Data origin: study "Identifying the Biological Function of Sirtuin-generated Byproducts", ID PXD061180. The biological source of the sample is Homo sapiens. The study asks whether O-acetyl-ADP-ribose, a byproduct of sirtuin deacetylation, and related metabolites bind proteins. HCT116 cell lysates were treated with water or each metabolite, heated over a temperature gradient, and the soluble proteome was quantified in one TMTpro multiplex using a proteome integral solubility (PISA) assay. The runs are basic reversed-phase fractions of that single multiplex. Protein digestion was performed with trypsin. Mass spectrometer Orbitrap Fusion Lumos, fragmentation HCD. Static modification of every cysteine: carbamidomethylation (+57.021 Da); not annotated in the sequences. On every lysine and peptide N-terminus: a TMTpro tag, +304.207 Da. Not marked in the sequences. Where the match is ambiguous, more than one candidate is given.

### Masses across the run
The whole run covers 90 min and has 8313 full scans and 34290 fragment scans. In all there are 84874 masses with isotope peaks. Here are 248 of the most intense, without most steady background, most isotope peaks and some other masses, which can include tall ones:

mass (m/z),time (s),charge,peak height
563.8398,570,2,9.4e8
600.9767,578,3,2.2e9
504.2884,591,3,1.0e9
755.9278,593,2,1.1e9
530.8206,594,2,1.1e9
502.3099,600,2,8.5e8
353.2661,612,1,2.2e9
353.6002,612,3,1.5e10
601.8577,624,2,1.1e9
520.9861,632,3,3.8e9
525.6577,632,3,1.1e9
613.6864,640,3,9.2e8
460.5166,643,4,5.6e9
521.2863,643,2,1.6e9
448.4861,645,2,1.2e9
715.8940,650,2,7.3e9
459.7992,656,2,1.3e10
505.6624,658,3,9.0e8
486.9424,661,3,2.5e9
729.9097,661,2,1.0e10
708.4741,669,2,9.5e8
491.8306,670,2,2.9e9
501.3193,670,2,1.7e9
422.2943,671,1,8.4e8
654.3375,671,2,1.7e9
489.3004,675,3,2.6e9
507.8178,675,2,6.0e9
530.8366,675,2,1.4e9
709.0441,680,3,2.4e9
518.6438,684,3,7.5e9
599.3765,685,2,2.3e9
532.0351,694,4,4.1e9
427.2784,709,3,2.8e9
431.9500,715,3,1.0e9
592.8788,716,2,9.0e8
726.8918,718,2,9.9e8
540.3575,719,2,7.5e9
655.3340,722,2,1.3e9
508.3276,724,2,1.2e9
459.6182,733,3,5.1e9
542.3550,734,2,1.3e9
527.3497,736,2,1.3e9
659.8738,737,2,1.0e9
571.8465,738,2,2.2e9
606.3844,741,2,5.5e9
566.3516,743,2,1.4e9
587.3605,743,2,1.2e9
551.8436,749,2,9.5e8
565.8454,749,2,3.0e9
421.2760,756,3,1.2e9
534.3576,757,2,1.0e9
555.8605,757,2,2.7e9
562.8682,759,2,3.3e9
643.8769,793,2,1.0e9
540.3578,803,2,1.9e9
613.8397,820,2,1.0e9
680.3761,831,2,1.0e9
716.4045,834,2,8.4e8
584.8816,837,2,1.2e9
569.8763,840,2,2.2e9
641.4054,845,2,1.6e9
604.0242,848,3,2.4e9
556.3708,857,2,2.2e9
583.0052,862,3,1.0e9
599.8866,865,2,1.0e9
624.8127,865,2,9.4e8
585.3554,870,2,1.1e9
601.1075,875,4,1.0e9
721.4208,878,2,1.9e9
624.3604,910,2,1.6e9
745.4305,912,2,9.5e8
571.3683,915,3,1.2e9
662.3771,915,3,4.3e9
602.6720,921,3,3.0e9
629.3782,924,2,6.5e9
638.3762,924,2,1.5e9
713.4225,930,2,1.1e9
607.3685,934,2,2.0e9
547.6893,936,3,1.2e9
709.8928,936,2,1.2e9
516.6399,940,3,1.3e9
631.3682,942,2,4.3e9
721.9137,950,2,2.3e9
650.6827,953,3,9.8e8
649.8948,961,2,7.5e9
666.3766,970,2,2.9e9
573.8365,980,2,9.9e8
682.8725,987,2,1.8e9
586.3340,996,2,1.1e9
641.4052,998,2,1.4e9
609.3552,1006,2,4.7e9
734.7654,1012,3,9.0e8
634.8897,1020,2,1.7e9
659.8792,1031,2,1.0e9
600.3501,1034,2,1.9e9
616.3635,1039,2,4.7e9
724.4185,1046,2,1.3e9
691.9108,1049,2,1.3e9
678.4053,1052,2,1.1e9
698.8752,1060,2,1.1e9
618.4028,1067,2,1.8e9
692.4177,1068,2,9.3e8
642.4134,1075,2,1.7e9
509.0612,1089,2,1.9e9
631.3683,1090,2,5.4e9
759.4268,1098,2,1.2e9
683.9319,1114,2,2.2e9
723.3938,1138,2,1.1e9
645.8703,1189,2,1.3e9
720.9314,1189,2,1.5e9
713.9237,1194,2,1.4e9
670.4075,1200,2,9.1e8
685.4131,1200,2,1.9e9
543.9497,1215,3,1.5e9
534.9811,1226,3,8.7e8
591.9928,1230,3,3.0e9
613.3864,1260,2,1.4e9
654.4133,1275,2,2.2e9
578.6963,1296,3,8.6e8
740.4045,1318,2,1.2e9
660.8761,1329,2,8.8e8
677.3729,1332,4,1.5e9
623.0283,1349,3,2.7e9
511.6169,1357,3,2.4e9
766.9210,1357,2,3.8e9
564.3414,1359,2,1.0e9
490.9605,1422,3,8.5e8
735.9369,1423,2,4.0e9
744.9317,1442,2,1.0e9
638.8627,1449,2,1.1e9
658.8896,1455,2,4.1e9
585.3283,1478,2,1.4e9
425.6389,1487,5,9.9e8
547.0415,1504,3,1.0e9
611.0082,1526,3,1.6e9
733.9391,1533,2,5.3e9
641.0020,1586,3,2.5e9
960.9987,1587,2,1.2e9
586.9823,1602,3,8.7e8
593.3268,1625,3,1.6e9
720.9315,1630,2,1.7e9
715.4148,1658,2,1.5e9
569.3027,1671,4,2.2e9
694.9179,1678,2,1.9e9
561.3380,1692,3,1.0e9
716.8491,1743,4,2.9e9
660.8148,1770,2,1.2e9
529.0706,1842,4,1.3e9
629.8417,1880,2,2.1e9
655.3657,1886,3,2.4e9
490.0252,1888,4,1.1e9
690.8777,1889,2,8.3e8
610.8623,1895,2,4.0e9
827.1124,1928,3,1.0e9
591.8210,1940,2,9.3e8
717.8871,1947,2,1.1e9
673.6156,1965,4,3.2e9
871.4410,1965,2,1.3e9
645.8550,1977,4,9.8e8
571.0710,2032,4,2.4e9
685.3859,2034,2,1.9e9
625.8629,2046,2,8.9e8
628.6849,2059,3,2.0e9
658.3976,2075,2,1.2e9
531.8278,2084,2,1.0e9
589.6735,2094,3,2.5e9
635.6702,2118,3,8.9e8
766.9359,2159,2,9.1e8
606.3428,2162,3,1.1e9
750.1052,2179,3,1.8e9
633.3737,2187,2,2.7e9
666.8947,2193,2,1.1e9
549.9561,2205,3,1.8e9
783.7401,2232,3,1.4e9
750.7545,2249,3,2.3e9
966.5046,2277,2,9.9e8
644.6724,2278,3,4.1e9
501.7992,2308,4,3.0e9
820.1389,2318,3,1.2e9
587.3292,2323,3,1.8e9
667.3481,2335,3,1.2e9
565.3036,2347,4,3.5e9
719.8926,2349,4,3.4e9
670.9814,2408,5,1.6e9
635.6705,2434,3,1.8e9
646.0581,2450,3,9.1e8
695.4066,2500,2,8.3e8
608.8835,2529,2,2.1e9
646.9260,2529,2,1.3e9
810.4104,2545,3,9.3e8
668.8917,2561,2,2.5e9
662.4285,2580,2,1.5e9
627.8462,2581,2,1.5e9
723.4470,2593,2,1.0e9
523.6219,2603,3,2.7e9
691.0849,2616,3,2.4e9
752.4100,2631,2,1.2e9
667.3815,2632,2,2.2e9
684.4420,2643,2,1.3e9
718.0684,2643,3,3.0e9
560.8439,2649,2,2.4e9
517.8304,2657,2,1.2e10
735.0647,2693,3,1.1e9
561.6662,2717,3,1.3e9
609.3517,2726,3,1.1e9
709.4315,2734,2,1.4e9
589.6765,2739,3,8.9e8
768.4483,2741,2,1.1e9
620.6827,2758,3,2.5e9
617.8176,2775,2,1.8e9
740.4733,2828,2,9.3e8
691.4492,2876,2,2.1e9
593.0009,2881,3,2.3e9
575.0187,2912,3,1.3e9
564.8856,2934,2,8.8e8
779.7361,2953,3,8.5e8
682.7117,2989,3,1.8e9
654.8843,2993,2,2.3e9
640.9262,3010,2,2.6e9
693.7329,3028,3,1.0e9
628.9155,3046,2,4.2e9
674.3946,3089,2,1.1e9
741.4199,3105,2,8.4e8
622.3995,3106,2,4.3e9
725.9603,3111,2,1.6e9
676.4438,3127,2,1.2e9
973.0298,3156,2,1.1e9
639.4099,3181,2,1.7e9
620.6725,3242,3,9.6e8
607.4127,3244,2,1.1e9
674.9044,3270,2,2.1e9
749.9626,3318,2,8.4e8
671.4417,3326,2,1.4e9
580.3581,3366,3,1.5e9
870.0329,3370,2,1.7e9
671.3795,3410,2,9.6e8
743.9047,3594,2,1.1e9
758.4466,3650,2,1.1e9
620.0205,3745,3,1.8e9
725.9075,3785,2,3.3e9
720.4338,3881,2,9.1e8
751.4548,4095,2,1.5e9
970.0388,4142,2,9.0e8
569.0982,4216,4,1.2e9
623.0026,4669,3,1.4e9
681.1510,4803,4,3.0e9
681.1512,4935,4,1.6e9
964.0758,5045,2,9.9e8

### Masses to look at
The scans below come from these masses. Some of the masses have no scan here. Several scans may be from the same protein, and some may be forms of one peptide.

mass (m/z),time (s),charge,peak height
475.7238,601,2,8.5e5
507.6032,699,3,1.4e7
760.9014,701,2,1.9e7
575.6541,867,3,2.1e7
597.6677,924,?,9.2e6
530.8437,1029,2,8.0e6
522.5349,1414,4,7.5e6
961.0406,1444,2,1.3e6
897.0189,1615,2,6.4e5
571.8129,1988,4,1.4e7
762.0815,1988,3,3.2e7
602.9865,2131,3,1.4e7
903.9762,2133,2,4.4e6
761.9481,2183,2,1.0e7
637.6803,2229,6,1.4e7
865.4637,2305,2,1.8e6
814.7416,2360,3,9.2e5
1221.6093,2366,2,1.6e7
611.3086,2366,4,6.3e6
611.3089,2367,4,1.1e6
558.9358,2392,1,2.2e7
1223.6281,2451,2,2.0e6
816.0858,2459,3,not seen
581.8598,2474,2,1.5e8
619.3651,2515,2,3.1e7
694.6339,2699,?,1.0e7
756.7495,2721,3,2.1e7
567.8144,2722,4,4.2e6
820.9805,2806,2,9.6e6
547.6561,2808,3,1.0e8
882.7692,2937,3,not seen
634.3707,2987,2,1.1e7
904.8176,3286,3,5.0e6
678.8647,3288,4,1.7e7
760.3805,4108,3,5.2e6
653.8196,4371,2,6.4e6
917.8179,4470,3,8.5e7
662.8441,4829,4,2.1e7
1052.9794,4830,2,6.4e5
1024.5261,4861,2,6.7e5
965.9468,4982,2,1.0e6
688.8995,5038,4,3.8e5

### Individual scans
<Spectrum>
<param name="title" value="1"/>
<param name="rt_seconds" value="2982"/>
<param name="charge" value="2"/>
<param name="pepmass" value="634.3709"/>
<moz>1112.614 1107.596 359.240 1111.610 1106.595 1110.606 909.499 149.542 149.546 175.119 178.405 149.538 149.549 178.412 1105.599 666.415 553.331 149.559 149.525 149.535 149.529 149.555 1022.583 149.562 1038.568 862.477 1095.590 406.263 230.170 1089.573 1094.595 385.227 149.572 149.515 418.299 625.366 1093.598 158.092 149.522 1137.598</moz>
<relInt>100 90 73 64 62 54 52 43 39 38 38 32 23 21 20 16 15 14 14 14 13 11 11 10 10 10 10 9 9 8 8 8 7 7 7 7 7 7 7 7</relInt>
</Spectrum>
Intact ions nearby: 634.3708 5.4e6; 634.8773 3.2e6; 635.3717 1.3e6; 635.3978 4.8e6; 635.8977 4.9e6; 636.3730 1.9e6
Sequences that fit:
1) TFLQDLAR, probability 0.99
Protein: Etoposide-induced protein 2.4 homolog (EI24, O14681)
Peak assignments: 158.092 y1-NH3 | 175.119 y1 | 359.240 y3 | 406.263 b1 | 553.331 b2 | 625.366 prec-H2O++ | 666.415 b3 | 862.477 y7 | 909.499 b5 | 1022.583 b6

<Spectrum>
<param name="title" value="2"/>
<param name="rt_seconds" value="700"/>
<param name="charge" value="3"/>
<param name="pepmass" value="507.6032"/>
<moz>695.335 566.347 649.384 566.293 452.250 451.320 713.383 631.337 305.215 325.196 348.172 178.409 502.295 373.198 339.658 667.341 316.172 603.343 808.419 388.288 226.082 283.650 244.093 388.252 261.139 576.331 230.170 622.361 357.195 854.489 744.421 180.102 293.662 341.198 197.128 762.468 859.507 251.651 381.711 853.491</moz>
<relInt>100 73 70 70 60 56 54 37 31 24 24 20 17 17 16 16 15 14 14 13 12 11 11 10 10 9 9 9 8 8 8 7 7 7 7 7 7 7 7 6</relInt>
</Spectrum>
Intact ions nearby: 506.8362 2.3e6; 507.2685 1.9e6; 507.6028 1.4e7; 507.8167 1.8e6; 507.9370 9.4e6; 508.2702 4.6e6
Sequences that fit:
1) M[Oxidation]NEIM[Oxidation]DK, probability 0.99
Protein: BRCA2 and CDKN1A-interacting protein (BCCIP, Q9P287)
Peak assignments: 226.082 int(NE-H2O) | 244.093 int(NE) | 305.215 intact tag | 325.196 y3-CH4SO++ | 357.195 y3++ | 451.320 y1 | 452.250 b1 | 502.295 b2-CH4SO | 566.293 b2 | 566.347 y2 | 631.337 b3-CH4SO | 649.384 y3-CH4SO | 667.341 a3 | 695.335 b3 | 713.383 y3 | 744.421 b4-CH4SO | 762.468 y4-CH4SO | 808.419 b4

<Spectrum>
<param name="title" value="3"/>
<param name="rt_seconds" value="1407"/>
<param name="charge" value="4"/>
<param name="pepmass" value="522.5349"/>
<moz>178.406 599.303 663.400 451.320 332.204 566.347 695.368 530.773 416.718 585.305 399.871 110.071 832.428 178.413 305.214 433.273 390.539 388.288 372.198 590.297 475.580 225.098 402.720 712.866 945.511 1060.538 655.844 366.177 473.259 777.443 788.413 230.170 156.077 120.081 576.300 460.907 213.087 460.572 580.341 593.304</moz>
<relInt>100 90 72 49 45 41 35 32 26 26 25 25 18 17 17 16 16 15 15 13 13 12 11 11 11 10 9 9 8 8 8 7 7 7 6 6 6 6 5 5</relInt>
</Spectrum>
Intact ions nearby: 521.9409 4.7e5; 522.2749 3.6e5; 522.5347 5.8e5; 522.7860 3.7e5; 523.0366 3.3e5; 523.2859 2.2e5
Sequences that fit:
1) QFDHLN[Deamidated]HLNPDK, probability 0.99
Protein: Nucleobindin-2 (NUCB2, P80303)
Peak assignments: 110.071 immonium H | 120.081 immonium F | 213.087 int(PD) | 305.214 intact tag | 332.204 y3++ | 366.177 int(DHL) | 399.871 b7+++ | 416.718 b4++ | 433.273 b1 | 451.320 y1 | 473.259 b5++ | 475.580 b9+++ | 530.773 b6++ | 566.347 y2 | 580.341 b2 | 590.297 b7-H2O++ | 599.303 b7++ | 655.844 b8++ | 663.400 y3 | 695.368 b3 | 712.866 b9++ | 777.443 y4 | 832.428 b4 | 945.511 b5 | 1060.538 b6

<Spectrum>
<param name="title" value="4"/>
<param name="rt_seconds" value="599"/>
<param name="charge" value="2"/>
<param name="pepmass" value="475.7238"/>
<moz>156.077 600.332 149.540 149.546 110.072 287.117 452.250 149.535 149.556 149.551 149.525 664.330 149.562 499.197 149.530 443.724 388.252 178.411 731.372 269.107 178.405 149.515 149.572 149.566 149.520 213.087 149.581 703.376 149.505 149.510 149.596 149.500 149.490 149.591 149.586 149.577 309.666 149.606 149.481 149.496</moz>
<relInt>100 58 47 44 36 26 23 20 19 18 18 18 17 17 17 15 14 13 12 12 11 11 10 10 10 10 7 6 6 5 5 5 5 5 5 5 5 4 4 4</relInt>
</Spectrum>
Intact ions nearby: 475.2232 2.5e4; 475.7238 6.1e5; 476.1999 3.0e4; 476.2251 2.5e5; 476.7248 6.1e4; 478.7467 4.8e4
Sequences that fit: unassigned

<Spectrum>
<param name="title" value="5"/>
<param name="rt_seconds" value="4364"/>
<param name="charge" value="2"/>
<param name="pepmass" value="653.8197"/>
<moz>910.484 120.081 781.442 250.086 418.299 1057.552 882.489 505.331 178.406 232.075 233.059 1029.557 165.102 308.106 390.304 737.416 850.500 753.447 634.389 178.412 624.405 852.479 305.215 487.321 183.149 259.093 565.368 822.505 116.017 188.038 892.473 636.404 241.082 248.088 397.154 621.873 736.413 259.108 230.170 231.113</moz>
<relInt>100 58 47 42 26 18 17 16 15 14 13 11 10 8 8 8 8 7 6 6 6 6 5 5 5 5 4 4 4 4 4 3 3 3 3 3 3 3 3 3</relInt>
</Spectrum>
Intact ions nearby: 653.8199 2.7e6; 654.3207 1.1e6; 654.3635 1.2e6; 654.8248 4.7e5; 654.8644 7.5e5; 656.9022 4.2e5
Sequences that fit:
1) LFATDECF, probability 0.30
Protein: Isobutyryl-CoA dehydrogenase, mitochondrial (ACAD8, Q9UKU7), if the peptide is right
Peak assignments: 120.081 immonium F | 305.215 intact tag | 308.106 y2-H2O | 390.304 a1 | 418.299 b1 | 565.368 b2 | 636.404 b3 | 852.479 b5

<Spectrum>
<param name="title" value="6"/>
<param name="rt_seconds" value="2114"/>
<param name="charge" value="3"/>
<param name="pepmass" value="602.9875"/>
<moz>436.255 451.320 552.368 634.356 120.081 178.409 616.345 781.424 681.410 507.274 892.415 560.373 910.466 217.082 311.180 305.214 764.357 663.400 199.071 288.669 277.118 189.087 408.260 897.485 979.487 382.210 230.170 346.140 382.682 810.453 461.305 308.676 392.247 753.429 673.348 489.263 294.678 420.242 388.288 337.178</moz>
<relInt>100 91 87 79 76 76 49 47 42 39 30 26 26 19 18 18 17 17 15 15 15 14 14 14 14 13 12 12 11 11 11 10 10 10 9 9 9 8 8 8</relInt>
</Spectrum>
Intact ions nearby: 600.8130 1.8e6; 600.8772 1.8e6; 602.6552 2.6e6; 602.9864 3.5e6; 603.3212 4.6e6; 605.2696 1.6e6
Sequences that fit:
1) MPTFESEETK, probability 0.99
Protein: Striatin-3 (STRN3, Q13033)
Peak assignments: 120.081 immonium F | 189.087 int(ES-CO) | 199.071 int(ES-H2O) | 217.082 int(ES) | 277.118 int(FE) | 305.214 intact tag | 408.260 a1 | 436.255 b1 | 451.320 y1 | 552.368 y2 | 616.345 b3-H2O | 634.356 b3 | 663.400 y3-H2O | 681.410 y3 | 753.429 a4 | 781.424 b4 | 810.453 y4 | 897.485 y5 | 910.466 b5 | 979.487 b6-H2O

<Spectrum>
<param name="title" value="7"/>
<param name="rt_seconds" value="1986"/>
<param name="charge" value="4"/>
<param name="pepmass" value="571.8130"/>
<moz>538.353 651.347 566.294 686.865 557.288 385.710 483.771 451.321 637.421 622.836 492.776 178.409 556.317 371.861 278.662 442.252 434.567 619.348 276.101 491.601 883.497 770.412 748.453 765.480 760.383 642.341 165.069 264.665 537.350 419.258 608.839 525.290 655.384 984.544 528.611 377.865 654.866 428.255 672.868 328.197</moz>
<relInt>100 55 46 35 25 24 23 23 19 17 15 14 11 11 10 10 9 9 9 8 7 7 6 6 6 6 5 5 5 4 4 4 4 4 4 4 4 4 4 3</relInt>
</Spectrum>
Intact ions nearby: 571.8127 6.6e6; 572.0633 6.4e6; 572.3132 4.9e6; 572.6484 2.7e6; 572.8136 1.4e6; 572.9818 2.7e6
Sequences that fit:
1) GGHVDLTM[Oxidation]LGAM[Oxidation]QVSK, probability 0.99
Protein: Succinyl-CoA:3-ketoacid coenzyme A transferase 1, mitochondrial (OXCT1, P55809)
Peak assignments: 276.101 int(M[Oxidation]Q) | 278.662 b3++ | 328.197 b4++ | 385.710 b5++ | 419.258 b2 | 442.252 b6++ | 451.321 y1 | 483.771 b7-H2O++ | 492.776 b7++ | 538.353 y2 | 556.317 b3 | 557.288 b8-H2O++ | 566.294 b8++ | 622.836 b9++ | 637.421 y3 | 642.341 b10-H2O++ | 651.347 b10++ | 655.384 b4 | 686.865 b11++ | 748.453 y4-NH3 | 760.383 b12++ | 765.480 y4 | 770.412 b5 | 883.497 b6 | 984.544 b7

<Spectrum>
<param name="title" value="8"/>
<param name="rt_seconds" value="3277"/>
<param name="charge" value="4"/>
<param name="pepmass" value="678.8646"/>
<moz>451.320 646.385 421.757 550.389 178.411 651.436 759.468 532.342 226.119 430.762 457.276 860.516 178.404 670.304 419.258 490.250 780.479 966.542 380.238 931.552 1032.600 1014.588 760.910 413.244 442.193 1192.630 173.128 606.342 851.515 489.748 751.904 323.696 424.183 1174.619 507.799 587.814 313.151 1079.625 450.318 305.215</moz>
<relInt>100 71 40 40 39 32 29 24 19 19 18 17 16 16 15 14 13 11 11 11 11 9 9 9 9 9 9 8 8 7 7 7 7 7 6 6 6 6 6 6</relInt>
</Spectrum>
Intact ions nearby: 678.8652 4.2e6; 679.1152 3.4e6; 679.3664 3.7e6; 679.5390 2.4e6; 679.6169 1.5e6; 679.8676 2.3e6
Sequences that fit:
1) GGINLTATCPQSELDAETVK, probability 0.99
Protein: Developmentally-regulated GTP-binding protein 1 (DRG1, Q9Y295)
Peak assignments: 226.119 int(PQ) | 305.215 intact tag | 313.151 int(PQS) | 419.258 b2 | 442.193 int(PQSE) | 451.320 y1 | 532.342 b3 | 550.389 y2 | 646.385 b4 | 651.436 y3 | 670.304 int(PQSELD) | 751.904 y11-H2O++ | 759.468 b5 | 760.910 y11++ | 780.479 y4 | 851.515 y5 | 860.516 b6 | 931.552 b7 | 966.542 y6 | 1014.588 b8-H2O | 1032.600 b8 | 1079.625 y7 | 1174.619 b9-H2O | 1192.630 b9

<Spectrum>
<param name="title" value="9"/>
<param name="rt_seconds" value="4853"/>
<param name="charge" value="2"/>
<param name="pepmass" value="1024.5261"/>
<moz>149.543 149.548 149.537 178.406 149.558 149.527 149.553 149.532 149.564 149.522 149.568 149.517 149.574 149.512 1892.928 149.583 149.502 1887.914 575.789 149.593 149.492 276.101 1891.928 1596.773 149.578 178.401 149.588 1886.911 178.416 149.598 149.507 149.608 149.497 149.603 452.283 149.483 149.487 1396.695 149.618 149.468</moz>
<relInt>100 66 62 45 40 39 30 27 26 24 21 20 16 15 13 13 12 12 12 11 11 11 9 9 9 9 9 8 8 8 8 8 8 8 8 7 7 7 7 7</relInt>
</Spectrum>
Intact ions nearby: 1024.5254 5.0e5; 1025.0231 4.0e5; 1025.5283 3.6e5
Sequences that fit:
1) FAELTYTLATEEAER, probability 0.40
Protein: COP9 signalosome complex subunit 6 (COPS6, Q7L5N1), if the peptide is right
Peak assignments: 452.283 b1 | 1396.695 y12 | 1596.773 y14

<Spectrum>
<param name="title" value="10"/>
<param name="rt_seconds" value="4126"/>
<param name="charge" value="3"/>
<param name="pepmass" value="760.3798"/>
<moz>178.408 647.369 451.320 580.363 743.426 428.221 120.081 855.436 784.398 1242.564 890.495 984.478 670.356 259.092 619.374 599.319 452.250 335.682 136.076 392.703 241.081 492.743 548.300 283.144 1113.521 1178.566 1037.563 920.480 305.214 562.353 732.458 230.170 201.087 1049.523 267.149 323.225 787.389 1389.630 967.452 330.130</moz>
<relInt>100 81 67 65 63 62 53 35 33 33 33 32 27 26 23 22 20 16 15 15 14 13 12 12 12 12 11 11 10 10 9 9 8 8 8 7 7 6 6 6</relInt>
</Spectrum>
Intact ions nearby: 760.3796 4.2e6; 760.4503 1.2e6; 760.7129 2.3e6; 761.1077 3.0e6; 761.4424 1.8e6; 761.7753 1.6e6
Sequences that fit:
1) M[Oxidation]FANAEEEFFYEK, probability 0.99
Protein: BRCA2 and CDKN1A-interacting protein (BCCIP, Q9P287)
Peak assignments: 120.081 immonium F | 136.076 immonium Y | 201.087 int(AE) | 241.081 int(EE-H2O) | 259.092 int(EE) | 305.214 intact tag | 330.130 int(AEE) | 451.320 y1 | 452.250 b1 | 562.353 y2-H2O | 580.363 y2 | 599.319 b2 | 670.356 b3 | 743.426 y3 | 784.398 b4 | 855.436 b5 | 890.495 y4 | 920.480 b6-CH4SO | 967.452 b6-NH3 | 984.478 b6 | 1037.563 y5 | 1049.523 b7-CH4SO | 1113.521 b7 | 1178.566 b8-CH4SO | 1242.564 b8 | 1389.630 b9

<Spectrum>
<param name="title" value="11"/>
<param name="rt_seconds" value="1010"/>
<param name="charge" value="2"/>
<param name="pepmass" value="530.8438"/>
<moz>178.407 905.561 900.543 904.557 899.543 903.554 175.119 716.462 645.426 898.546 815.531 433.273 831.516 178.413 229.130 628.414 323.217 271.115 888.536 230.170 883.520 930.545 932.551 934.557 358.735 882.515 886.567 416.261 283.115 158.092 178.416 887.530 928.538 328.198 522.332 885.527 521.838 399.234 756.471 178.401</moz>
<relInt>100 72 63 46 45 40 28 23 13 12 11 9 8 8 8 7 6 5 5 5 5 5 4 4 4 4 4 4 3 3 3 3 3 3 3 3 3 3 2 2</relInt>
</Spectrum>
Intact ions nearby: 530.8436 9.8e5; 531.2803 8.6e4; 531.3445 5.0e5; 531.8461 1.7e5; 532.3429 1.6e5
Sequences that fit:
1) QVIAVAR, probability 0.98
Protein: Developmentally-regulated GTP-binding protein 1 (DRG1, Q9Y295) (or a close relative)
Peak assignments: 158.092 y1-NH3 | 175.119 y1 | 229.130 y2-NH3 | 328.198 y3-NH3 | 399.234 y4-NH3 | 416.261 y4 | 433.273 b1 | 521.838 prec-H2O++ | 522.332 prec-NH3++ | 628.414 y6 | 645.426 b3 | 716.462 b4 | 815.531 b5 | 886.567 b6

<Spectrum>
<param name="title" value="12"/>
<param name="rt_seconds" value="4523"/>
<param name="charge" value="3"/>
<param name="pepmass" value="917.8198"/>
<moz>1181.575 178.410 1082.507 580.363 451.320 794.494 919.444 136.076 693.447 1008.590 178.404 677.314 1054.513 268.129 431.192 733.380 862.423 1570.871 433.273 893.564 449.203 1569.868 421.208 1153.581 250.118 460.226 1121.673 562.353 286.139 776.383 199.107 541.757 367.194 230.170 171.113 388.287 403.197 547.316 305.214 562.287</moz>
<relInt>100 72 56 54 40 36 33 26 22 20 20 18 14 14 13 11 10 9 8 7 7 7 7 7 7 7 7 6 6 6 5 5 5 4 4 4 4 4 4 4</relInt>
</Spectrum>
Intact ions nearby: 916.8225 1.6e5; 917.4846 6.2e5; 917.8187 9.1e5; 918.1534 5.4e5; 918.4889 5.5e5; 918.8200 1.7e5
Sequences that fit:
1) QNGEEGYVPTSYIDVTLEK as its M+1 isotope, probability 0.99
Protein: Formin-binding protein 1-like (FNBP1L, Q5T0N5)
Peak assignments: 136.076 immonium Y | 171.113 int(PT-CO) | 199.107 int(PT) | 268.129 int(PTS-H2O) | 286.139 int(PTS) | 305.214 intact tag | 433.273 b1 | 449.203 int(EGYV) | 451.320 y1 | 547.316 b2 | 562.287 int(PTSYI) | 562.353 y2-H2O | 580.363 y2 | 677.314 int(PTSYID) | 693.447 y3 | 733.380 b4 | 794.494 y4 | 862.423 b5 | 893.564 y5 | 919.444 b6 | 1008.590 y6 | 1054.513 a7 | 1082.507 b7 | 1121.673 y7 | 1153.581 a8 | 1181.575 b8 | 1569.868 y11 | 1570.871 y11 isotope

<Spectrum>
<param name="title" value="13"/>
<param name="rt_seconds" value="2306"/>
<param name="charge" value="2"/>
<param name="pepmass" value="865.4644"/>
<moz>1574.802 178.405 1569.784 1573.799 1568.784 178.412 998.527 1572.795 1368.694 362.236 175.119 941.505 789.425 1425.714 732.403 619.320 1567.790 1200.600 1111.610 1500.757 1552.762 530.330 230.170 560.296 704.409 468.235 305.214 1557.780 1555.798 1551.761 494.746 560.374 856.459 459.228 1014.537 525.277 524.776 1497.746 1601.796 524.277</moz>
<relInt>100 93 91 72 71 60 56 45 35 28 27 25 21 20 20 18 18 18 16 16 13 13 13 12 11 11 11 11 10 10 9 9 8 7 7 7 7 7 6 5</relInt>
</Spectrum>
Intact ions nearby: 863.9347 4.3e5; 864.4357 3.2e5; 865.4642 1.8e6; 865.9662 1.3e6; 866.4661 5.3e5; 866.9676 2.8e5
Sequences that fit:
1) GPCIGPGAGEILER, probability 0.99
Protein: Enkurin domain-containing protein 1 (ENKD1, Q9H0I2)
Peak assignments: 175.119 y1 | 305.214 intact tag | 362.236 b1 | 530.330 y4 | 619.320 b3 | 704.409 a4 | 732.403 b4 | 789.425 b5 | 856.459 prec-H2O++ | 941.505 y9 | 998.527 y10 | 1014.537 b8 | 1111.610 y11 | 1200.600 b10 | 1368.694 y13 | 1555.798 b13

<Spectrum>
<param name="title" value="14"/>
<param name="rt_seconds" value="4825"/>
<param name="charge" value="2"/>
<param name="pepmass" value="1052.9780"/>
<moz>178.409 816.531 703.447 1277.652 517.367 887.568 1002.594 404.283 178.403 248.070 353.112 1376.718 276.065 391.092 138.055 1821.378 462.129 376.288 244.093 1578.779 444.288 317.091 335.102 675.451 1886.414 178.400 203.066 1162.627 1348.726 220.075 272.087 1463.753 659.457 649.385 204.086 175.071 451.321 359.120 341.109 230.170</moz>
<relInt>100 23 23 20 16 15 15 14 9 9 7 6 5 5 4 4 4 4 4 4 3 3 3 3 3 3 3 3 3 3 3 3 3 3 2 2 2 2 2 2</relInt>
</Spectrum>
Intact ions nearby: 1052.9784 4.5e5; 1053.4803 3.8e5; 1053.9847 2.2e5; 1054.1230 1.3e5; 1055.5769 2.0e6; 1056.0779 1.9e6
Sequences that fit:
1) VLWLADCDVSDSSCSS, probability 0.99
Protein: Ribonuclease inhibitor (RNH1, P13489)
Peak assignments: 175.071 y2-H2O | 203.066 int(SD) | 220.075 int(SC-CO) | 248.070 int(SC) | 276.065 int(DC) | 335.102 y3-H2O | 353.112 y3 | 376.288 a1 | 391.092 int(DCD) | 404.283 b1 | 462.129 int(ADCD) | 517.367 b2 | 675.451 a3 | 703.447 b3 | 816.531 b4 | 887.568 b5 | 1002.594 b6 | 1162.627 b7 | 1277.652 b8 | 1348.726 a9 | 1376.718 b9 | 1463.753 b10 | 1578.779 b11

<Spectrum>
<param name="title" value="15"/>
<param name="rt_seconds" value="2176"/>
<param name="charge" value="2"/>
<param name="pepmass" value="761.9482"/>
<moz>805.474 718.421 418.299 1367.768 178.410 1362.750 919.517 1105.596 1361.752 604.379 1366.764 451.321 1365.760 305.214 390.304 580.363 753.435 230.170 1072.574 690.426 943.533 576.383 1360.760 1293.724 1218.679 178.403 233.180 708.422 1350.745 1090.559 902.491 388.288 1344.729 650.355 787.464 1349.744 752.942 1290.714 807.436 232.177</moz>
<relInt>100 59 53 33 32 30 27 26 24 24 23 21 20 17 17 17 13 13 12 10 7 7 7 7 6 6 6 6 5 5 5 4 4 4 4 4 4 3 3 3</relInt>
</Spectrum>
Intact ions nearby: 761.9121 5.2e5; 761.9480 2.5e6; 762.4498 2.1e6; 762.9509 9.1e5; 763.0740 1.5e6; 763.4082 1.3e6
Sequences that fit:
1) LWNPQEK, probability 0.99
Protein: Striatin-3 (STRN3, Q13033)
Peak assignments: 305.214 intact tag | 390.304 a1 | 418.299 b1 | 451.321 y1 | 576.383 a2 | 580.363 y2 | 604.379 b2 | 690.426 a3 | 708.422 y3 | 718.421 b3 | 752.942 prec-H2O++ | 753.435 prec-NH3++ | 787.464 y4-H2O | 805.474 y4 | 902.491 y5-NH3 | 919.517 y5 | 943.533 b5 | 1072.574 b6 | 1105.596 y6

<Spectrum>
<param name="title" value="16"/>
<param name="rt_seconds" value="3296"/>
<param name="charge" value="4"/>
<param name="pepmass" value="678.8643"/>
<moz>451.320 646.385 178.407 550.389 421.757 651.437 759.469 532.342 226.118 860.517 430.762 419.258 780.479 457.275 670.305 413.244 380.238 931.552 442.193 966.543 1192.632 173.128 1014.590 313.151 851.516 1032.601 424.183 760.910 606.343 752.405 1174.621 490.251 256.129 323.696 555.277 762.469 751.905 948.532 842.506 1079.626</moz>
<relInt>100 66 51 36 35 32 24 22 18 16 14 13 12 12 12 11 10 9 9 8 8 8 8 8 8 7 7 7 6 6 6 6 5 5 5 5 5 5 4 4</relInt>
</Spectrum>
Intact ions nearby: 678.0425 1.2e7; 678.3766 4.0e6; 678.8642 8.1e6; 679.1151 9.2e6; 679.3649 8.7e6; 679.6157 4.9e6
Same precursor as scan 8 and at about the same time. Recurring here: that scan's y1, y2, y3, y4, y5, y6, y7 and y11++.
Sequences that fit:
1) GGINLTATCPQSELDAETVK, probability 0.99
Protein: Developmentally-regulated GTP-binding protein 1 (DRG1, Q9Y295)
Peak assignments: 226.118 int(PQ) | 313.151 int(PQS) | 419.258 b2 | 442.193 int(PQSE) | 451.320 y1 | 532.342 b3 | 550.389 y2 | 555.277 int(PQSEL) | 646.385 b4 | 651.437 y3 | 670.305 int(PQSELD) | 751.905 y11-H2O++ | 752.405 y11-NH3++ | 759.469 b5 | 760.910 y11++ | 762.469 y4-H2O | 780.479 y4 | 842.506 b6-H2O | 851.516 y5 | 860.517 b6 | 931.552 b7 | 948.532 y6-H2O | 966.543 y6 | 1014.590 b8-H2O | 1032.601 b8 | 1079.626 y7 | 1174.621 b9-H2O | 1192.632 b9

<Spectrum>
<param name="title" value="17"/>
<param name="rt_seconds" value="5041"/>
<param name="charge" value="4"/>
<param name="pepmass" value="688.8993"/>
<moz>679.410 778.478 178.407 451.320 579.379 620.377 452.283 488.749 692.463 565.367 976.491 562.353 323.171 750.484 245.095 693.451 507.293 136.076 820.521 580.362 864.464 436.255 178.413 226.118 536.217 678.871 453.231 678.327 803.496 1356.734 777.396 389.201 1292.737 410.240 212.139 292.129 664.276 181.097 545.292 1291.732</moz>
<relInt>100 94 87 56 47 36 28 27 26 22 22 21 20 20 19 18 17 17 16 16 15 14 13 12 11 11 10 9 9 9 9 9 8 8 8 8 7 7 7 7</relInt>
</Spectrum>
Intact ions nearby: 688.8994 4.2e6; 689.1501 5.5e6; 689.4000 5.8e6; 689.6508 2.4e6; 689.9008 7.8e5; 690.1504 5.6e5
Sequences that fit:
1) FINVPPQIALPM[Oxidation]YQQLQK, probability 0.90
Protein: BRCA2 and CDKN1A-interacting protein (BCCIP, Q9P287)
Peak assignments: 136.076 immonium Y | 226.118 int(PQ) | 245.095 int(PM[Oxidation]) | 292.129 int(YQ) | 323.171 int(PPQ) | 410.240 int(PQIA) | 436.255 int(PPQI) | 451.320 y1 | 452.283 b1 | 507.293 int(PPQIA) | 536.217 int(PM[Oxidation]YQ) | 562.353 y2-NH3 | 565.367 b2 | 579.379 y2 | 620.377 int(PPQIAL) | 664.276 int(PM[Oxidation]YQQ) | 679.410 b3 | 692.463 y3 | 750.484 a4 | 778.478 b4 | 803.496 y4-NH3 | 820.521 y4 | 1291.732 y8-CH4SO | 1292.737 y8-CH4SO isotope

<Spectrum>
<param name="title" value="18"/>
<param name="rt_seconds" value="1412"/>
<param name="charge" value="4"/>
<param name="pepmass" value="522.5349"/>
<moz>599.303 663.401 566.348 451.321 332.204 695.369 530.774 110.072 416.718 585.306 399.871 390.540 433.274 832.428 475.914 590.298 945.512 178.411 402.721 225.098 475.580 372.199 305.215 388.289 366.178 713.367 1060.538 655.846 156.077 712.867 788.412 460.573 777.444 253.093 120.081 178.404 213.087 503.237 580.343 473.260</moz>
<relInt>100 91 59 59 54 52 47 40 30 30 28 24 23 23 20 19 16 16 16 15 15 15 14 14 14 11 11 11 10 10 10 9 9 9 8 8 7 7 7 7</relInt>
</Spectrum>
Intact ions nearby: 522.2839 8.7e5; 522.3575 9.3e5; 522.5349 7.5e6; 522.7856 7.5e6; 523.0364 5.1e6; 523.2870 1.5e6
The same precursor as scan 3 and at about the same time. The peaks in common include scan 3's b8++, b9++, b9+++, y1, y2, y3, y3++ and y4.
Sequences that fit:
1) QFDHLN[Deamidated]HLNPDK, probability 0.99
Protein: Nucleobindin-2 (NUCB2, P80303)
Peak assignments: 110.072 immonium H | 120.081 immonium F | 213.087 int(PD) | 225.098 int(DH-CO) | 253.093 int(DH) | 305.215 intact tag | 332.204 y3++ | 366.178 int(DHL) | 399.871 b7+++ | 416.718 b4++ | 433.274 b1 | 451.321 y1 | 473.260 b5++ | 475.580 b9+++ | 475.914 b9+++ isotope | 503.237 int(HLN[Deamidated]H) | 530.774 b6++ | 566.348 y2 | 580.343 b2 | 590.298 b7-H2O++ | 599.303 b7++ | 655.846 b8++ | 663.401 y3 | 695.369 b3 | 712.867 b9++ | 713.367 b9++ isotope | 777.444 y4 | 832.428 b4 | 945.512 b5 | 1060.538 b6

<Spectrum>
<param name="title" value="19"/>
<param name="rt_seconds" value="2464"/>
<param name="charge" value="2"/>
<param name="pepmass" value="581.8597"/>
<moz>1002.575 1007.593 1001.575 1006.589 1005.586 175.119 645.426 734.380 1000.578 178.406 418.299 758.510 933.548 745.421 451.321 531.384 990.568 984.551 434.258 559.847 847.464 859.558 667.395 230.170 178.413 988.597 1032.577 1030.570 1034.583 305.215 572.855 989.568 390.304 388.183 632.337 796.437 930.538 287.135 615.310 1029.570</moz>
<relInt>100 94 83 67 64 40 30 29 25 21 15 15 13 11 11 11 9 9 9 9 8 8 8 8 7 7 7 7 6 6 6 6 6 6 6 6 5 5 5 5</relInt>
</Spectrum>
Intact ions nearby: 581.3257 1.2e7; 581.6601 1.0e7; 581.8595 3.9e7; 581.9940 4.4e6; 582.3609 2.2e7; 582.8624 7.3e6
Sequences that fit:
1) LLNLTER, probability 0.95
2) ILNLTER, probability 0.05
Protein: BRCA2 and CDKN1A-interacting protein (BCCIP, Q9P287) (or a close relative)
Peak assignments, assuming the first: 175.119 y1 | 287.135 y2-NH3 | 305.215 intact tag | 388.183 y3-NH3 | 390.304 a1 | 418.299 b1 | 531.384 b2 | 572.855 prec-H2O++ | 615.310 y5-NH3 | 632.337 y5 | 645.426 b3 | 745.421 y6 | 758.510 b4 | 859.558 b5 | 988.597 b6
Likely interfering peptide: EWNIVESEK (3+, m/z 581.33): 451.321 y1 | 667.395 y3 | 734.380 b3 | 796.437 y4 | 847.464 b4

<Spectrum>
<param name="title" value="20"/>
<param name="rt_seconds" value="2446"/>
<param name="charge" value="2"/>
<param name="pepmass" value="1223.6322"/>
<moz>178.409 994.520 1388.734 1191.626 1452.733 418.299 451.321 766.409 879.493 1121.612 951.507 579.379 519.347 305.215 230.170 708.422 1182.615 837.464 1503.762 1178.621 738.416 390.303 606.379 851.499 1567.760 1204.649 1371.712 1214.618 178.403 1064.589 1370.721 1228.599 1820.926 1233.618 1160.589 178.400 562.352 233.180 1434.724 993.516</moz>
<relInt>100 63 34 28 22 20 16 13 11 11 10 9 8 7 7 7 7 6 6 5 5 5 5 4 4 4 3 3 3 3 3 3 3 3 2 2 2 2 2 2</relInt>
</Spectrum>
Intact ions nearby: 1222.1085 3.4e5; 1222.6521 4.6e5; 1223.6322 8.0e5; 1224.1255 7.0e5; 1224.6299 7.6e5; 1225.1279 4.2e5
Sequences that fit:
1) LTSCIDPSM[Oxidation]GLNEEQK, probability 0.99
Protein: Isobutyryl-CoA dehydrogenase, mitochondrial (ACAD8, Q9UKU7)
Peak assignments: 305.215 intact tag | 390.303 a1 | 418.299 b1 | 451.321 y1 | 519.347 b2 | 562.352 y2-NH3 | 579.379 y2 | 606.379 b3 | 708.422 y3 | 738.416 a4 | 766.409 b4 | 837.464 y4 | 851.499 a5 | 879.493 b5 | 951.507 y5 | 994.520 b6 | 1064.589 y6 | 1121.612 y7 | 1160.589 b8-H2O | 1191.626 prec-CH4SO++ | 1204.649 y8-CH4SO | 1214.618 prec-H2O++ | 1388.734 y10-CH4SO | 1434.724 y10-H2O | 1452.733 y10 | 1503.762 y11-CH4SO | 1567.760 y11

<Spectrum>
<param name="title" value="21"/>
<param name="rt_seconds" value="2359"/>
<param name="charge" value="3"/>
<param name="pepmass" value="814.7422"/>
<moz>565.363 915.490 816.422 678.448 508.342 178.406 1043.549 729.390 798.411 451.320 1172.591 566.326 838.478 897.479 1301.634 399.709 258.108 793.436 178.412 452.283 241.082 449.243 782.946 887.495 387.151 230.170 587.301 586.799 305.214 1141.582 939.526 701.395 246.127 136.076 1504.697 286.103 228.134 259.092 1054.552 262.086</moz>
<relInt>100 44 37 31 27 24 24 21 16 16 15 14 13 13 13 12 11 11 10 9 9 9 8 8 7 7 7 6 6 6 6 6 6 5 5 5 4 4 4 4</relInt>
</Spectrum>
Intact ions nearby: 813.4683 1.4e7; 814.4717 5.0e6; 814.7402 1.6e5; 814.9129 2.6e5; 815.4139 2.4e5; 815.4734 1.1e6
Sequences that fit:
1) FNYSVQEESDTCLGGK, probability 0.99
Protein: BRCA2 and CDKN1A-interacting protein (BCCIP, Q9P287)
Peak assignments: 136.076 immonium Y | 228.134 int(VQ) | 241.082 int(EE-H2O) | 258.108 int(QE) | 259.092 int(EE) | 262.086 int(TC) | 305.214 intact tag | 387.151 int(QEE) | 451.320 y1 | 452.283 b1 | 508.342 y2 | 565.363 y3 | 566.326 b2 | 678.448 y4 | 701.395 a3 | 729.390 b3 | 798.411 b4-H2O | 816.422 b4 | 838.478 y5 | 887.495 a5 | 897.479 b5-H2O | 915.490 b5 | 939.526 y6 | 1043.549 b6 | 1054.552 y7 | 1141.582 y8 | 1172.591 b7 | 1301.634 b8

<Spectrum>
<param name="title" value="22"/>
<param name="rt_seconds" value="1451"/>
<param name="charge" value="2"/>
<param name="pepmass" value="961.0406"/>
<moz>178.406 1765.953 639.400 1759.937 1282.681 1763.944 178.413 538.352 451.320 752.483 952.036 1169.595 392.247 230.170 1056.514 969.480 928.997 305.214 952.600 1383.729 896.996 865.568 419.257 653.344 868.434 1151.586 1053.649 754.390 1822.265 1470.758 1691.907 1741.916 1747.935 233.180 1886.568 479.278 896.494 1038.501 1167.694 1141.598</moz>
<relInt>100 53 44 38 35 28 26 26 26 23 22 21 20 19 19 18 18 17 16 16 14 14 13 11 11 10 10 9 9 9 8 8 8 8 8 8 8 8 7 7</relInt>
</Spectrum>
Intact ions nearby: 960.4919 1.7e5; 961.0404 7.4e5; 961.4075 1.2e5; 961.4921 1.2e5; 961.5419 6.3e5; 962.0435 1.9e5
Sequences that fit:
1) SSSSTNTSLLTSK, probability 0.99
Protein: CDKN2A-interacting protein (CDKN2AIP, Q9NXV6)
Peak assignments: 305.214 intact tag | 392.247 b1 | 451.320 y1 | 479.278 b2 | 538.352 y2 | 639.400 y3 | 653.344 b4 | 752.483 y4 | 754.390 b5 | 865.568 y5 | 868.434 b6 | 952.036 prec-H2O++ | 952.600 y6 | 969.480 b7 | 1038.501 b8-H2O | 1053.649 y7 | 1056.514 b8 | 1141.598 a9 | 1151.586 b9-H2O | 1167.694 y8 | 1169.595 b9 | 1282.681 b10 | 1383.729 b11 | 1470.758 b12

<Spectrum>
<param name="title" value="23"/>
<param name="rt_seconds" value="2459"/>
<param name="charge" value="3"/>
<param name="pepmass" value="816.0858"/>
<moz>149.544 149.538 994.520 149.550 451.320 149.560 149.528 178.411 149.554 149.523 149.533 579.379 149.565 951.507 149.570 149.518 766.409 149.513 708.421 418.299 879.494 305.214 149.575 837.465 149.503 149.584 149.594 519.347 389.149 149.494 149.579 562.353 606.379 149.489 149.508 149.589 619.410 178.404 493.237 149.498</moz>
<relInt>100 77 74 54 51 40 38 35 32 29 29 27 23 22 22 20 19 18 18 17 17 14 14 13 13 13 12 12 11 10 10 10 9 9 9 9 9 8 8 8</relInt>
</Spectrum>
Same neutral mass as scan 20, in a different charge state and at about the same time. Recurring here: scan 20's b4, b5, b6, y1, y2, y3, y4 and y5.
Sequences that fit:
1) LTSCIDPSM[Oxidation]GLNEEQK, probability 0.98
Protein: Isobutyryl-CoA dehydrogenase, mitochondrial (ACAD8, Q9UKU7)
Peak assignments: 305.214 intact tag | 389.149 int(CID) | 418.299 b1 | 451.320 y1 | 519.347 b2 | 562.353 y2-NH3 | 579.379 y2 | 606.379 b3 | 708.421 y3 | 766.409 b4 | 837.465 y4 | 879.494 b5 | 951.507 y5 | 994.520 b6

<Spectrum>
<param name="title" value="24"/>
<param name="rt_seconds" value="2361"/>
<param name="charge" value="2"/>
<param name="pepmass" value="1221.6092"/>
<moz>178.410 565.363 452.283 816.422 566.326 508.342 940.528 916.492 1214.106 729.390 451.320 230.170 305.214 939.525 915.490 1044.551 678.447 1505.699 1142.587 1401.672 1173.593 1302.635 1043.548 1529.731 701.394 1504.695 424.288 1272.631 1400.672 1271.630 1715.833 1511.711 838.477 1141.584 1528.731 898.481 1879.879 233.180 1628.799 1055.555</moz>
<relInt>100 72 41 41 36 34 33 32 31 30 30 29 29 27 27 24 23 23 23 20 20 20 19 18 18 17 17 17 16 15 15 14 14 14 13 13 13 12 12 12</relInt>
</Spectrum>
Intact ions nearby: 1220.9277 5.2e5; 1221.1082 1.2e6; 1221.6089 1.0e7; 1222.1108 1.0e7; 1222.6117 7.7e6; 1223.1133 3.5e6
The same neutral mass as scan 21, at another charge and at about the same time. Recurring here: that scan's b6, y1, y2, y3, y4, y5, y6 and y8.
Sequences that fit:
1) FNYSVQEESDTCLGGK, probability 0.99
Protein: BRCA2 and CDKN1A-interacting protein (BCCIP, Q9P287)
Peak assignments: 305.214 intact tag | 424.288 a1 | 451.320 y1 | 452.283 b1 | 508.342 y2 | 565.363 y3 | 566.326 b2 | 678.447 y4 | 701.394 a3 | 729.390 b3 | 816.422 b4 | 838.477 y5 | 915.490 b5 | 916.492 b5 isotope | 939.525 y6 | 940.528 y6 isotope | 1043.548 b6 | 1044.551 b6 isotope | 1141.584 y8

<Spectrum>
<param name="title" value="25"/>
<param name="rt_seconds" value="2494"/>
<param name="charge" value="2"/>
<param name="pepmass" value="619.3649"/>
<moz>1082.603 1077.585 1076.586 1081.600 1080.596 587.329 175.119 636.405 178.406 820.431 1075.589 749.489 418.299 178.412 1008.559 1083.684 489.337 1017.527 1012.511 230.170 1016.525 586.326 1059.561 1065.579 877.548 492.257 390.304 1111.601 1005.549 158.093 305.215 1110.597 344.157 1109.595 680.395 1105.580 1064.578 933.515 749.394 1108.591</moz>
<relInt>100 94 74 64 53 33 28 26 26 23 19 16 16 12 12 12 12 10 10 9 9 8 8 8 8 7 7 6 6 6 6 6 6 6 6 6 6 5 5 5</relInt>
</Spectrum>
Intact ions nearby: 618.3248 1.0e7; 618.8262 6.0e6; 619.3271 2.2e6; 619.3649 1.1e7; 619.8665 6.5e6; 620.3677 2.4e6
Sequences that fit:
1) IAFLQGER, probability 0.99
Protein: Striatin-3 (STRN3, Q13033) (or a close relative)
Peak assignments: 158.093 y1-NH3 | 175.119 y1 | 305.215 intact tag | 344.157 y3-NH3 | 390.304 a1 | 418.299 b1 | 489.337 b2 | 636.405 b3 | 749.394 y6 | 749.489 b4 | 820.431 y7 | 877.548 b5

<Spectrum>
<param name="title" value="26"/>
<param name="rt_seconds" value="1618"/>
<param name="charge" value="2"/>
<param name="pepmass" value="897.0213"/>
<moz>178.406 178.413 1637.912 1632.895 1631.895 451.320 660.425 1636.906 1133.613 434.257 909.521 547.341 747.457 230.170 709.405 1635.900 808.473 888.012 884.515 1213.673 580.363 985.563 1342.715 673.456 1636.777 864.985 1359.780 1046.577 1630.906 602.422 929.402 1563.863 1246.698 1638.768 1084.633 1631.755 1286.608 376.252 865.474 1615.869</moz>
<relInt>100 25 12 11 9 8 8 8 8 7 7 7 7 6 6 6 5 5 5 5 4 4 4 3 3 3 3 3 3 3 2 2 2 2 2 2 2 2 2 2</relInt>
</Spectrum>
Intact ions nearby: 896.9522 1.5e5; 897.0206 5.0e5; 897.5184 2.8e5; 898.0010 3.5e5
Sequences that fit:
1) ELLSHTVEEK, probability 0.99
Protein: COP9 signalosome complex subunit 6 (COPS6, Q7L5N1)
Peak assignments: 434.257 b1 | 451.320 y1 | 547.341 b2 | 580.363 y2 | 660.425 b3 | 709.405 y3 | 747.457 b4 | 808.473 y4 | 884.515 b5 | 888.012 prec-H2O++ | 909.521 y5 | 985.563 b6 | 1046.577 y6 | 1084.633 b7 | 1133.613 y7 | 1213.673 b8 | 1246.698 y8 | 1342.715 b9 | 1359.780 y9

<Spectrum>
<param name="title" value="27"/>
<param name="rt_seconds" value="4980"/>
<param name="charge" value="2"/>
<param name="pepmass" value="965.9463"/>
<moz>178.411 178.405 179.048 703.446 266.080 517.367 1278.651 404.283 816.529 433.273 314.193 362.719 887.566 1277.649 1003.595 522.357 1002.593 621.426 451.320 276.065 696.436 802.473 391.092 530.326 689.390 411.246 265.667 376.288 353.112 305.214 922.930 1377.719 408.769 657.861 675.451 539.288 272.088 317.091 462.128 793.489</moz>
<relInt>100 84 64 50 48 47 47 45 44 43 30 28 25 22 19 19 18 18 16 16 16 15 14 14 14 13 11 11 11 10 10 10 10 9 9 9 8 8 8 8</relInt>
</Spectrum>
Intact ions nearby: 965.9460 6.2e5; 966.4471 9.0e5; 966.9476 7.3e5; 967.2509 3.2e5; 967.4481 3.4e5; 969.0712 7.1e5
Relative to scan 14, this peptide measures about 174.06 Da lighter. Recurring here: scan 14's b1, b2, b3, b4, b5, b6 and b8. Shifted by that mass: that scan's y3 to 179.048 (y1 here).
Sequences that fit:
1) VLWLADCDVSDSSC, probability 0.99
Protein: Ribonuclease inhibitor (RNH1, P13489)
Peak assignments: 179.048 y1 | 266.080 y2 | 305.214 intact tag | 353.112 y3 | 376.288 a1 | 391.092 int(DCD) | 404.283 b1 | 462.128 int(ADCD) | 517.367 b2 | 675.451 a3 | 703.446 b3 | 816.529 b4 | 887.566 b5 | 1002.593 b6 | 1003.595 b6 isotope | 1277.649 b8

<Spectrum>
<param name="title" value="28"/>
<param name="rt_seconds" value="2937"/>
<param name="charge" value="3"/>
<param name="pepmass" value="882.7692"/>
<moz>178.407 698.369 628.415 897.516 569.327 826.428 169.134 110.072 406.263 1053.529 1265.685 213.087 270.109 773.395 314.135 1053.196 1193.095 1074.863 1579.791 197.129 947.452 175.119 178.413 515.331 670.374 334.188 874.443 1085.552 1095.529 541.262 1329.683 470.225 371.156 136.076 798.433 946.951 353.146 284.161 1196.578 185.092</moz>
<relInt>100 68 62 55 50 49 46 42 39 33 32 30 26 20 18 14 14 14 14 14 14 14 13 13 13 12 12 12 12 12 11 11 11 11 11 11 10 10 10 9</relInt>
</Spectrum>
Sequences that fit: no confident match

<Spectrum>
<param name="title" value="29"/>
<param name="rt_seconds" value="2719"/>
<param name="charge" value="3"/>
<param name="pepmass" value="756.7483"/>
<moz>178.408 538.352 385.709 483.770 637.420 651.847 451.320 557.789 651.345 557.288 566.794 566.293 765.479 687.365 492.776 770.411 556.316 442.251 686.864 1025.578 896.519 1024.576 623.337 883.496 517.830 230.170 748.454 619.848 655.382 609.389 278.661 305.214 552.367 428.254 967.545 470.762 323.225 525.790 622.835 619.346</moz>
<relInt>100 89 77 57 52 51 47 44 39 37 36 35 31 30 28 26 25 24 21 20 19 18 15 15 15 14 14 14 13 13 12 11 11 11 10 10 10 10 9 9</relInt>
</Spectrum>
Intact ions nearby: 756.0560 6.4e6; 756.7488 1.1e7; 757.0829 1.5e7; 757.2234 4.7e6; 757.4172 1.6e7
Compared with scan 7, the neutral mass is about 16.00 Da lighter. Recurring here: that scan's b8++, b9++, b10++, b11++, y1, y2, y3 and y4.
Sequences that fit:
1) GGHVDLTM[Oxidation]LGAMQVSK, probability 0.99
Protein: Succinyl-CoA:3-ketoacid coenzyme A transferase 1, mitochondrial (OXCT1, P55809)
Peak assignments: 278.661 b3++ | 305.214 intact tag | 385.709 b5++ | 442.251 b6++ | 451.320 y1 | 483.770 b7-H2O++ | 492.776 b7++ | 538.352 y2 | 556.316 b3 | 557.288 b8-H2O++ | 557.789 b8-H2O++ isotope | 566.293 b8++ | 566.794 b8++ isotope | 622.835 b9++ | 637.420 y3 | 651.345 b10++ | 651.847 b10++ isotope | 655.382 b4 | 686.864 b11++ | 687.365 b11++ isotope | 748.454 y4-NH3 | 765.479 y4 | 770.411 b5 | 883.496 b6 | 896.519 y5 | 1024.576 y7 | 1025.578 y7 isotope

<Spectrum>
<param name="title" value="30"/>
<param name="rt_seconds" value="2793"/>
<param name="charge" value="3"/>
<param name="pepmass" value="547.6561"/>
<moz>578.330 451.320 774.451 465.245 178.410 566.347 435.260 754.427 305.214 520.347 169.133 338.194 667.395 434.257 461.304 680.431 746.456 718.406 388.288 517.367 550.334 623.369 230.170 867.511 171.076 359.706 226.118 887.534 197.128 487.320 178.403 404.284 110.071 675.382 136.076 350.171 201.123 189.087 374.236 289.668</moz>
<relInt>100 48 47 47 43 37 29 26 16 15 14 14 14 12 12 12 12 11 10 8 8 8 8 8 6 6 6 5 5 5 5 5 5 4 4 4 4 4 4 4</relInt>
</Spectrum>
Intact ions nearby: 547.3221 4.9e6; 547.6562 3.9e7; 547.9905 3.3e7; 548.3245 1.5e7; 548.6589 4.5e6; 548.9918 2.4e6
Sequences that fit:
1) CLPVLSTDK, probability 0.99
Protein: COP9 signalosome complex subunit 6 (COPS6, Q7L5N1)
Peak assignments: 169.133 int(PV-CO) | 171.076 int(ST-H2O) | 189.087 int(ST) | 197.128 int(PV) | 201.123 int(LS) | 305.214 intact tag | 434.257 y5++ | 451.320 y1 | 465.245 b1 | 550.334 a2 | 566.347 y2 | 578.330 b2 | 667.395 y3 | 675.382 b3 | 746.456 a4 | 754.427 y4 | 774.451 b4 | 867.511 y5 | 887.534 b5

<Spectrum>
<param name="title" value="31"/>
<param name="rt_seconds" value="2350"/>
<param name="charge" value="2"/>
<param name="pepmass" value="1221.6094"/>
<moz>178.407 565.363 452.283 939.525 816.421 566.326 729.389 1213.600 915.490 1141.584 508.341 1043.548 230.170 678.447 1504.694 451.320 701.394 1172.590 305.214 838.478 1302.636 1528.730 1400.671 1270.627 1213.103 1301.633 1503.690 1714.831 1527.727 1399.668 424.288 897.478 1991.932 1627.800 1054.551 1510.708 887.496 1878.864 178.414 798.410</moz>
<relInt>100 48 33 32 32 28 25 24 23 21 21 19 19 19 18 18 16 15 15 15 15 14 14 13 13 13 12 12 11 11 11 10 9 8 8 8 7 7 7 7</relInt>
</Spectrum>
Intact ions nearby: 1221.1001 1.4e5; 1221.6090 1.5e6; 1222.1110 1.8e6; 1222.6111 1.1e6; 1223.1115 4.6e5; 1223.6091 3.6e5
Same precursor as scan 24 and at about the same time. Recurring here: scan 24's b6, y1, y2, y3, y4, y5, y6 and y8.
Sequences that fit:
1) FNYSVQEESDTCLGGK, probability 0.99
Protein: BRCA2 and CDKN1A-interacting protein (BCCIP, Q9P287)
Peak assignments: 305.214 intact tag | 424.288 a1 | 451.320 y1 | 452.283 b1 | 508.341 y2 | 565.363 y3 | 566.326 b2 | 678.447 y4 | 701.394 a3 | 729.389 b3 | 798.410 b4-H2O | 816.421 b4 | 838.478 y5 | 887.496 a5 | 897.478 b5-H2O | 915.490 b5 | 939.525 y6 | 1043.548 b6 | 1054.551 y7 | 1141.584 y8 | 1172.590 b7 | 1213.103 prec-NH3++ | 1213.600 prec-NH3++ isotope | 1270.627 y9 | 1301.633 b8 | 1302.636 b8 isotope | 1399.668 y10 | 1400.671 y10 isotope | 1503.690 b10 | 1504.694 b10 isotope | 1510.708 y11-NH3 | 1527.727 y11 | 1528.730 y11 isotope

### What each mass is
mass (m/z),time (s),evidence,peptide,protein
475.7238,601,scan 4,no label,-
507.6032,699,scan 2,M[Oxidation]NEIM[Oxidation]DK,BCCIP
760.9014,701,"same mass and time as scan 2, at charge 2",M[Oxidation]NEIM[Oxidation]DK,BCCIP
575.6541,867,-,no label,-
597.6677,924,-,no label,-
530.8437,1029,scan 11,QVIAVAR,DRG1 (or a close relative)
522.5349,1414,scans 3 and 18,QFDHLN[Deamidated]HLNPDK,NUCB2
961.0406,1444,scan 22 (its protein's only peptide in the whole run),SSSSTNTSLLTSK,CDKN2AIP (rests on one peptide)
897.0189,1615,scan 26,ELLSHTVEEK,COPS6
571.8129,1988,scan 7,GGHVDLTM[Oxidation]LGAM[Oxidation]QVSK,OXCT1
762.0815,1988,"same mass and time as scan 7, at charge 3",GGHVDLTM[Oxidation]LGAM[Oxidation]QVSK,OXCT1
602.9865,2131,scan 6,MPTFESEETK,STRN3
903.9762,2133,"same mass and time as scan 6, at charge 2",MPTFESEETK,STRN3
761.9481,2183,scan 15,LWNPQEK,STRN3
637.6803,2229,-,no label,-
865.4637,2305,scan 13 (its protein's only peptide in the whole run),GPCIGPGAGEILER,ENKD1 (rests on one peptide)
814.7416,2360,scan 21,FNYSVQEESDTCLGGK,BCCIP
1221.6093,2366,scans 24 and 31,FNYSVQEESDTCLGGK,BCCIP
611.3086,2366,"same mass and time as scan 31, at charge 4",FNYSVQEESDTCLGGK,BCCIP
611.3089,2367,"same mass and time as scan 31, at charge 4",FNYSVQEESDTCLGGK,BCCIP
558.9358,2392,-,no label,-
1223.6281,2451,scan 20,LTSCIDPSM[Oxidation]GLNEEQK,ACAD8
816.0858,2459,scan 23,LTSCIDPSM[Oxidation]GLNEEQK,ACAD8
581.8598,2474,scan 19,LLNLTER,BCCIP (or a close relative)
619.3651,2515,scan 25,IAFLQGER,STRN3 (or a close relative)
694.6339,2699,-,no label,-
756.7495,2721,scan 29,GGHVDLTM[Oxidation]LGAMQVSK,OXCT1
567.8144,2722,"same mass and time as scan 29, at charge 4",GGHVDLTM[Oxidation]LGAMQVSK,OXCT1
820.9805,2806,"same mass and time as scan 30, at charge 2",CLPVLSTDK,COPS6
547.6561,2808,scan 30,CLPVLSTDK,COPS6
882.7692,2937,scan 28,no label,-
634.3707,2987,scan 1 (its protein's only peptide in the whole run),TFLQDLAR,EI24 (rests on one peptide)
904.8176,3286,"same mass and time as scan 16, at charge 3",GGINLTATCPQSELDAETVK,DRG1
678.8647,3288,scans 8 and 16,GGINLTATCPQSELDAETVK,DRG1
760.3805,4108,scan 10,M[Oxidation]FANAEEEFFYEK,BCCIP
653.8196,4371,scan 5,LFATDECF (only a guess),"ACAD8, if the peptide is right"
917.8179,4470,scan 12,QNGEEGYVPTSYIDVTLEK as its M+1 isotope,FNBP1L
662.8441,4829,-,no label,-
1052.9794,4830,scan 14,VLWLADCDVSDSSCSS,RNH1
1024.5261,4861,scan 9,FAELTYTLATEEAER (only a guess),"COPS6, if the peptide is right"
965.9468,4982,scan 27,VLWLADCDVSDSSC,RNH1
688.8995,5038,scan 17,FINVPPQIALPM[Oxidation]YQQLQK,BCCIP

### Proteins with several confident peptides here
- Scans 2, 10, 17, 19, 21, 24 and 31: 5 peptides of BRCA2 and CDKN1A-interacting protein (BCCIP, Q9P287). These scans cover residues 130-136, 184-201, 247-259, 264-279 and 301-307 of its 314 residues. 1 of the peptides could also come from a close relative.
- Scans 6, 15 and 25: 3 peptides of Striatin-3 (STRN3, Q13033). These scans cover residues 97-104, 148-157 and 612-618 of its 797 residues. 1 of the peptides could also come from a close relative.
- Scans 8, 11 and 16: 2 peptides of Developmentally-regulated GTP-binding protein 1 (DRG1, Q9Y295). These scans cover residues 134-140 and 187-206 of its 367 residues. 1 of the peptides could also come from a close relative.
- Scans 14 and 27: 2 peptides of Ribonuclease inhibitor (RNH1, P13489). These scans cover residues 374-389 of its 461 residues.
- Scans 26 and 30: 2 peptides of COP9 signalosome complex subunit 6 (COPS6, Q7L5N1). These scans cover residues 88-97 and 266-274 of its 327 residues. Scan 9 may belong here too.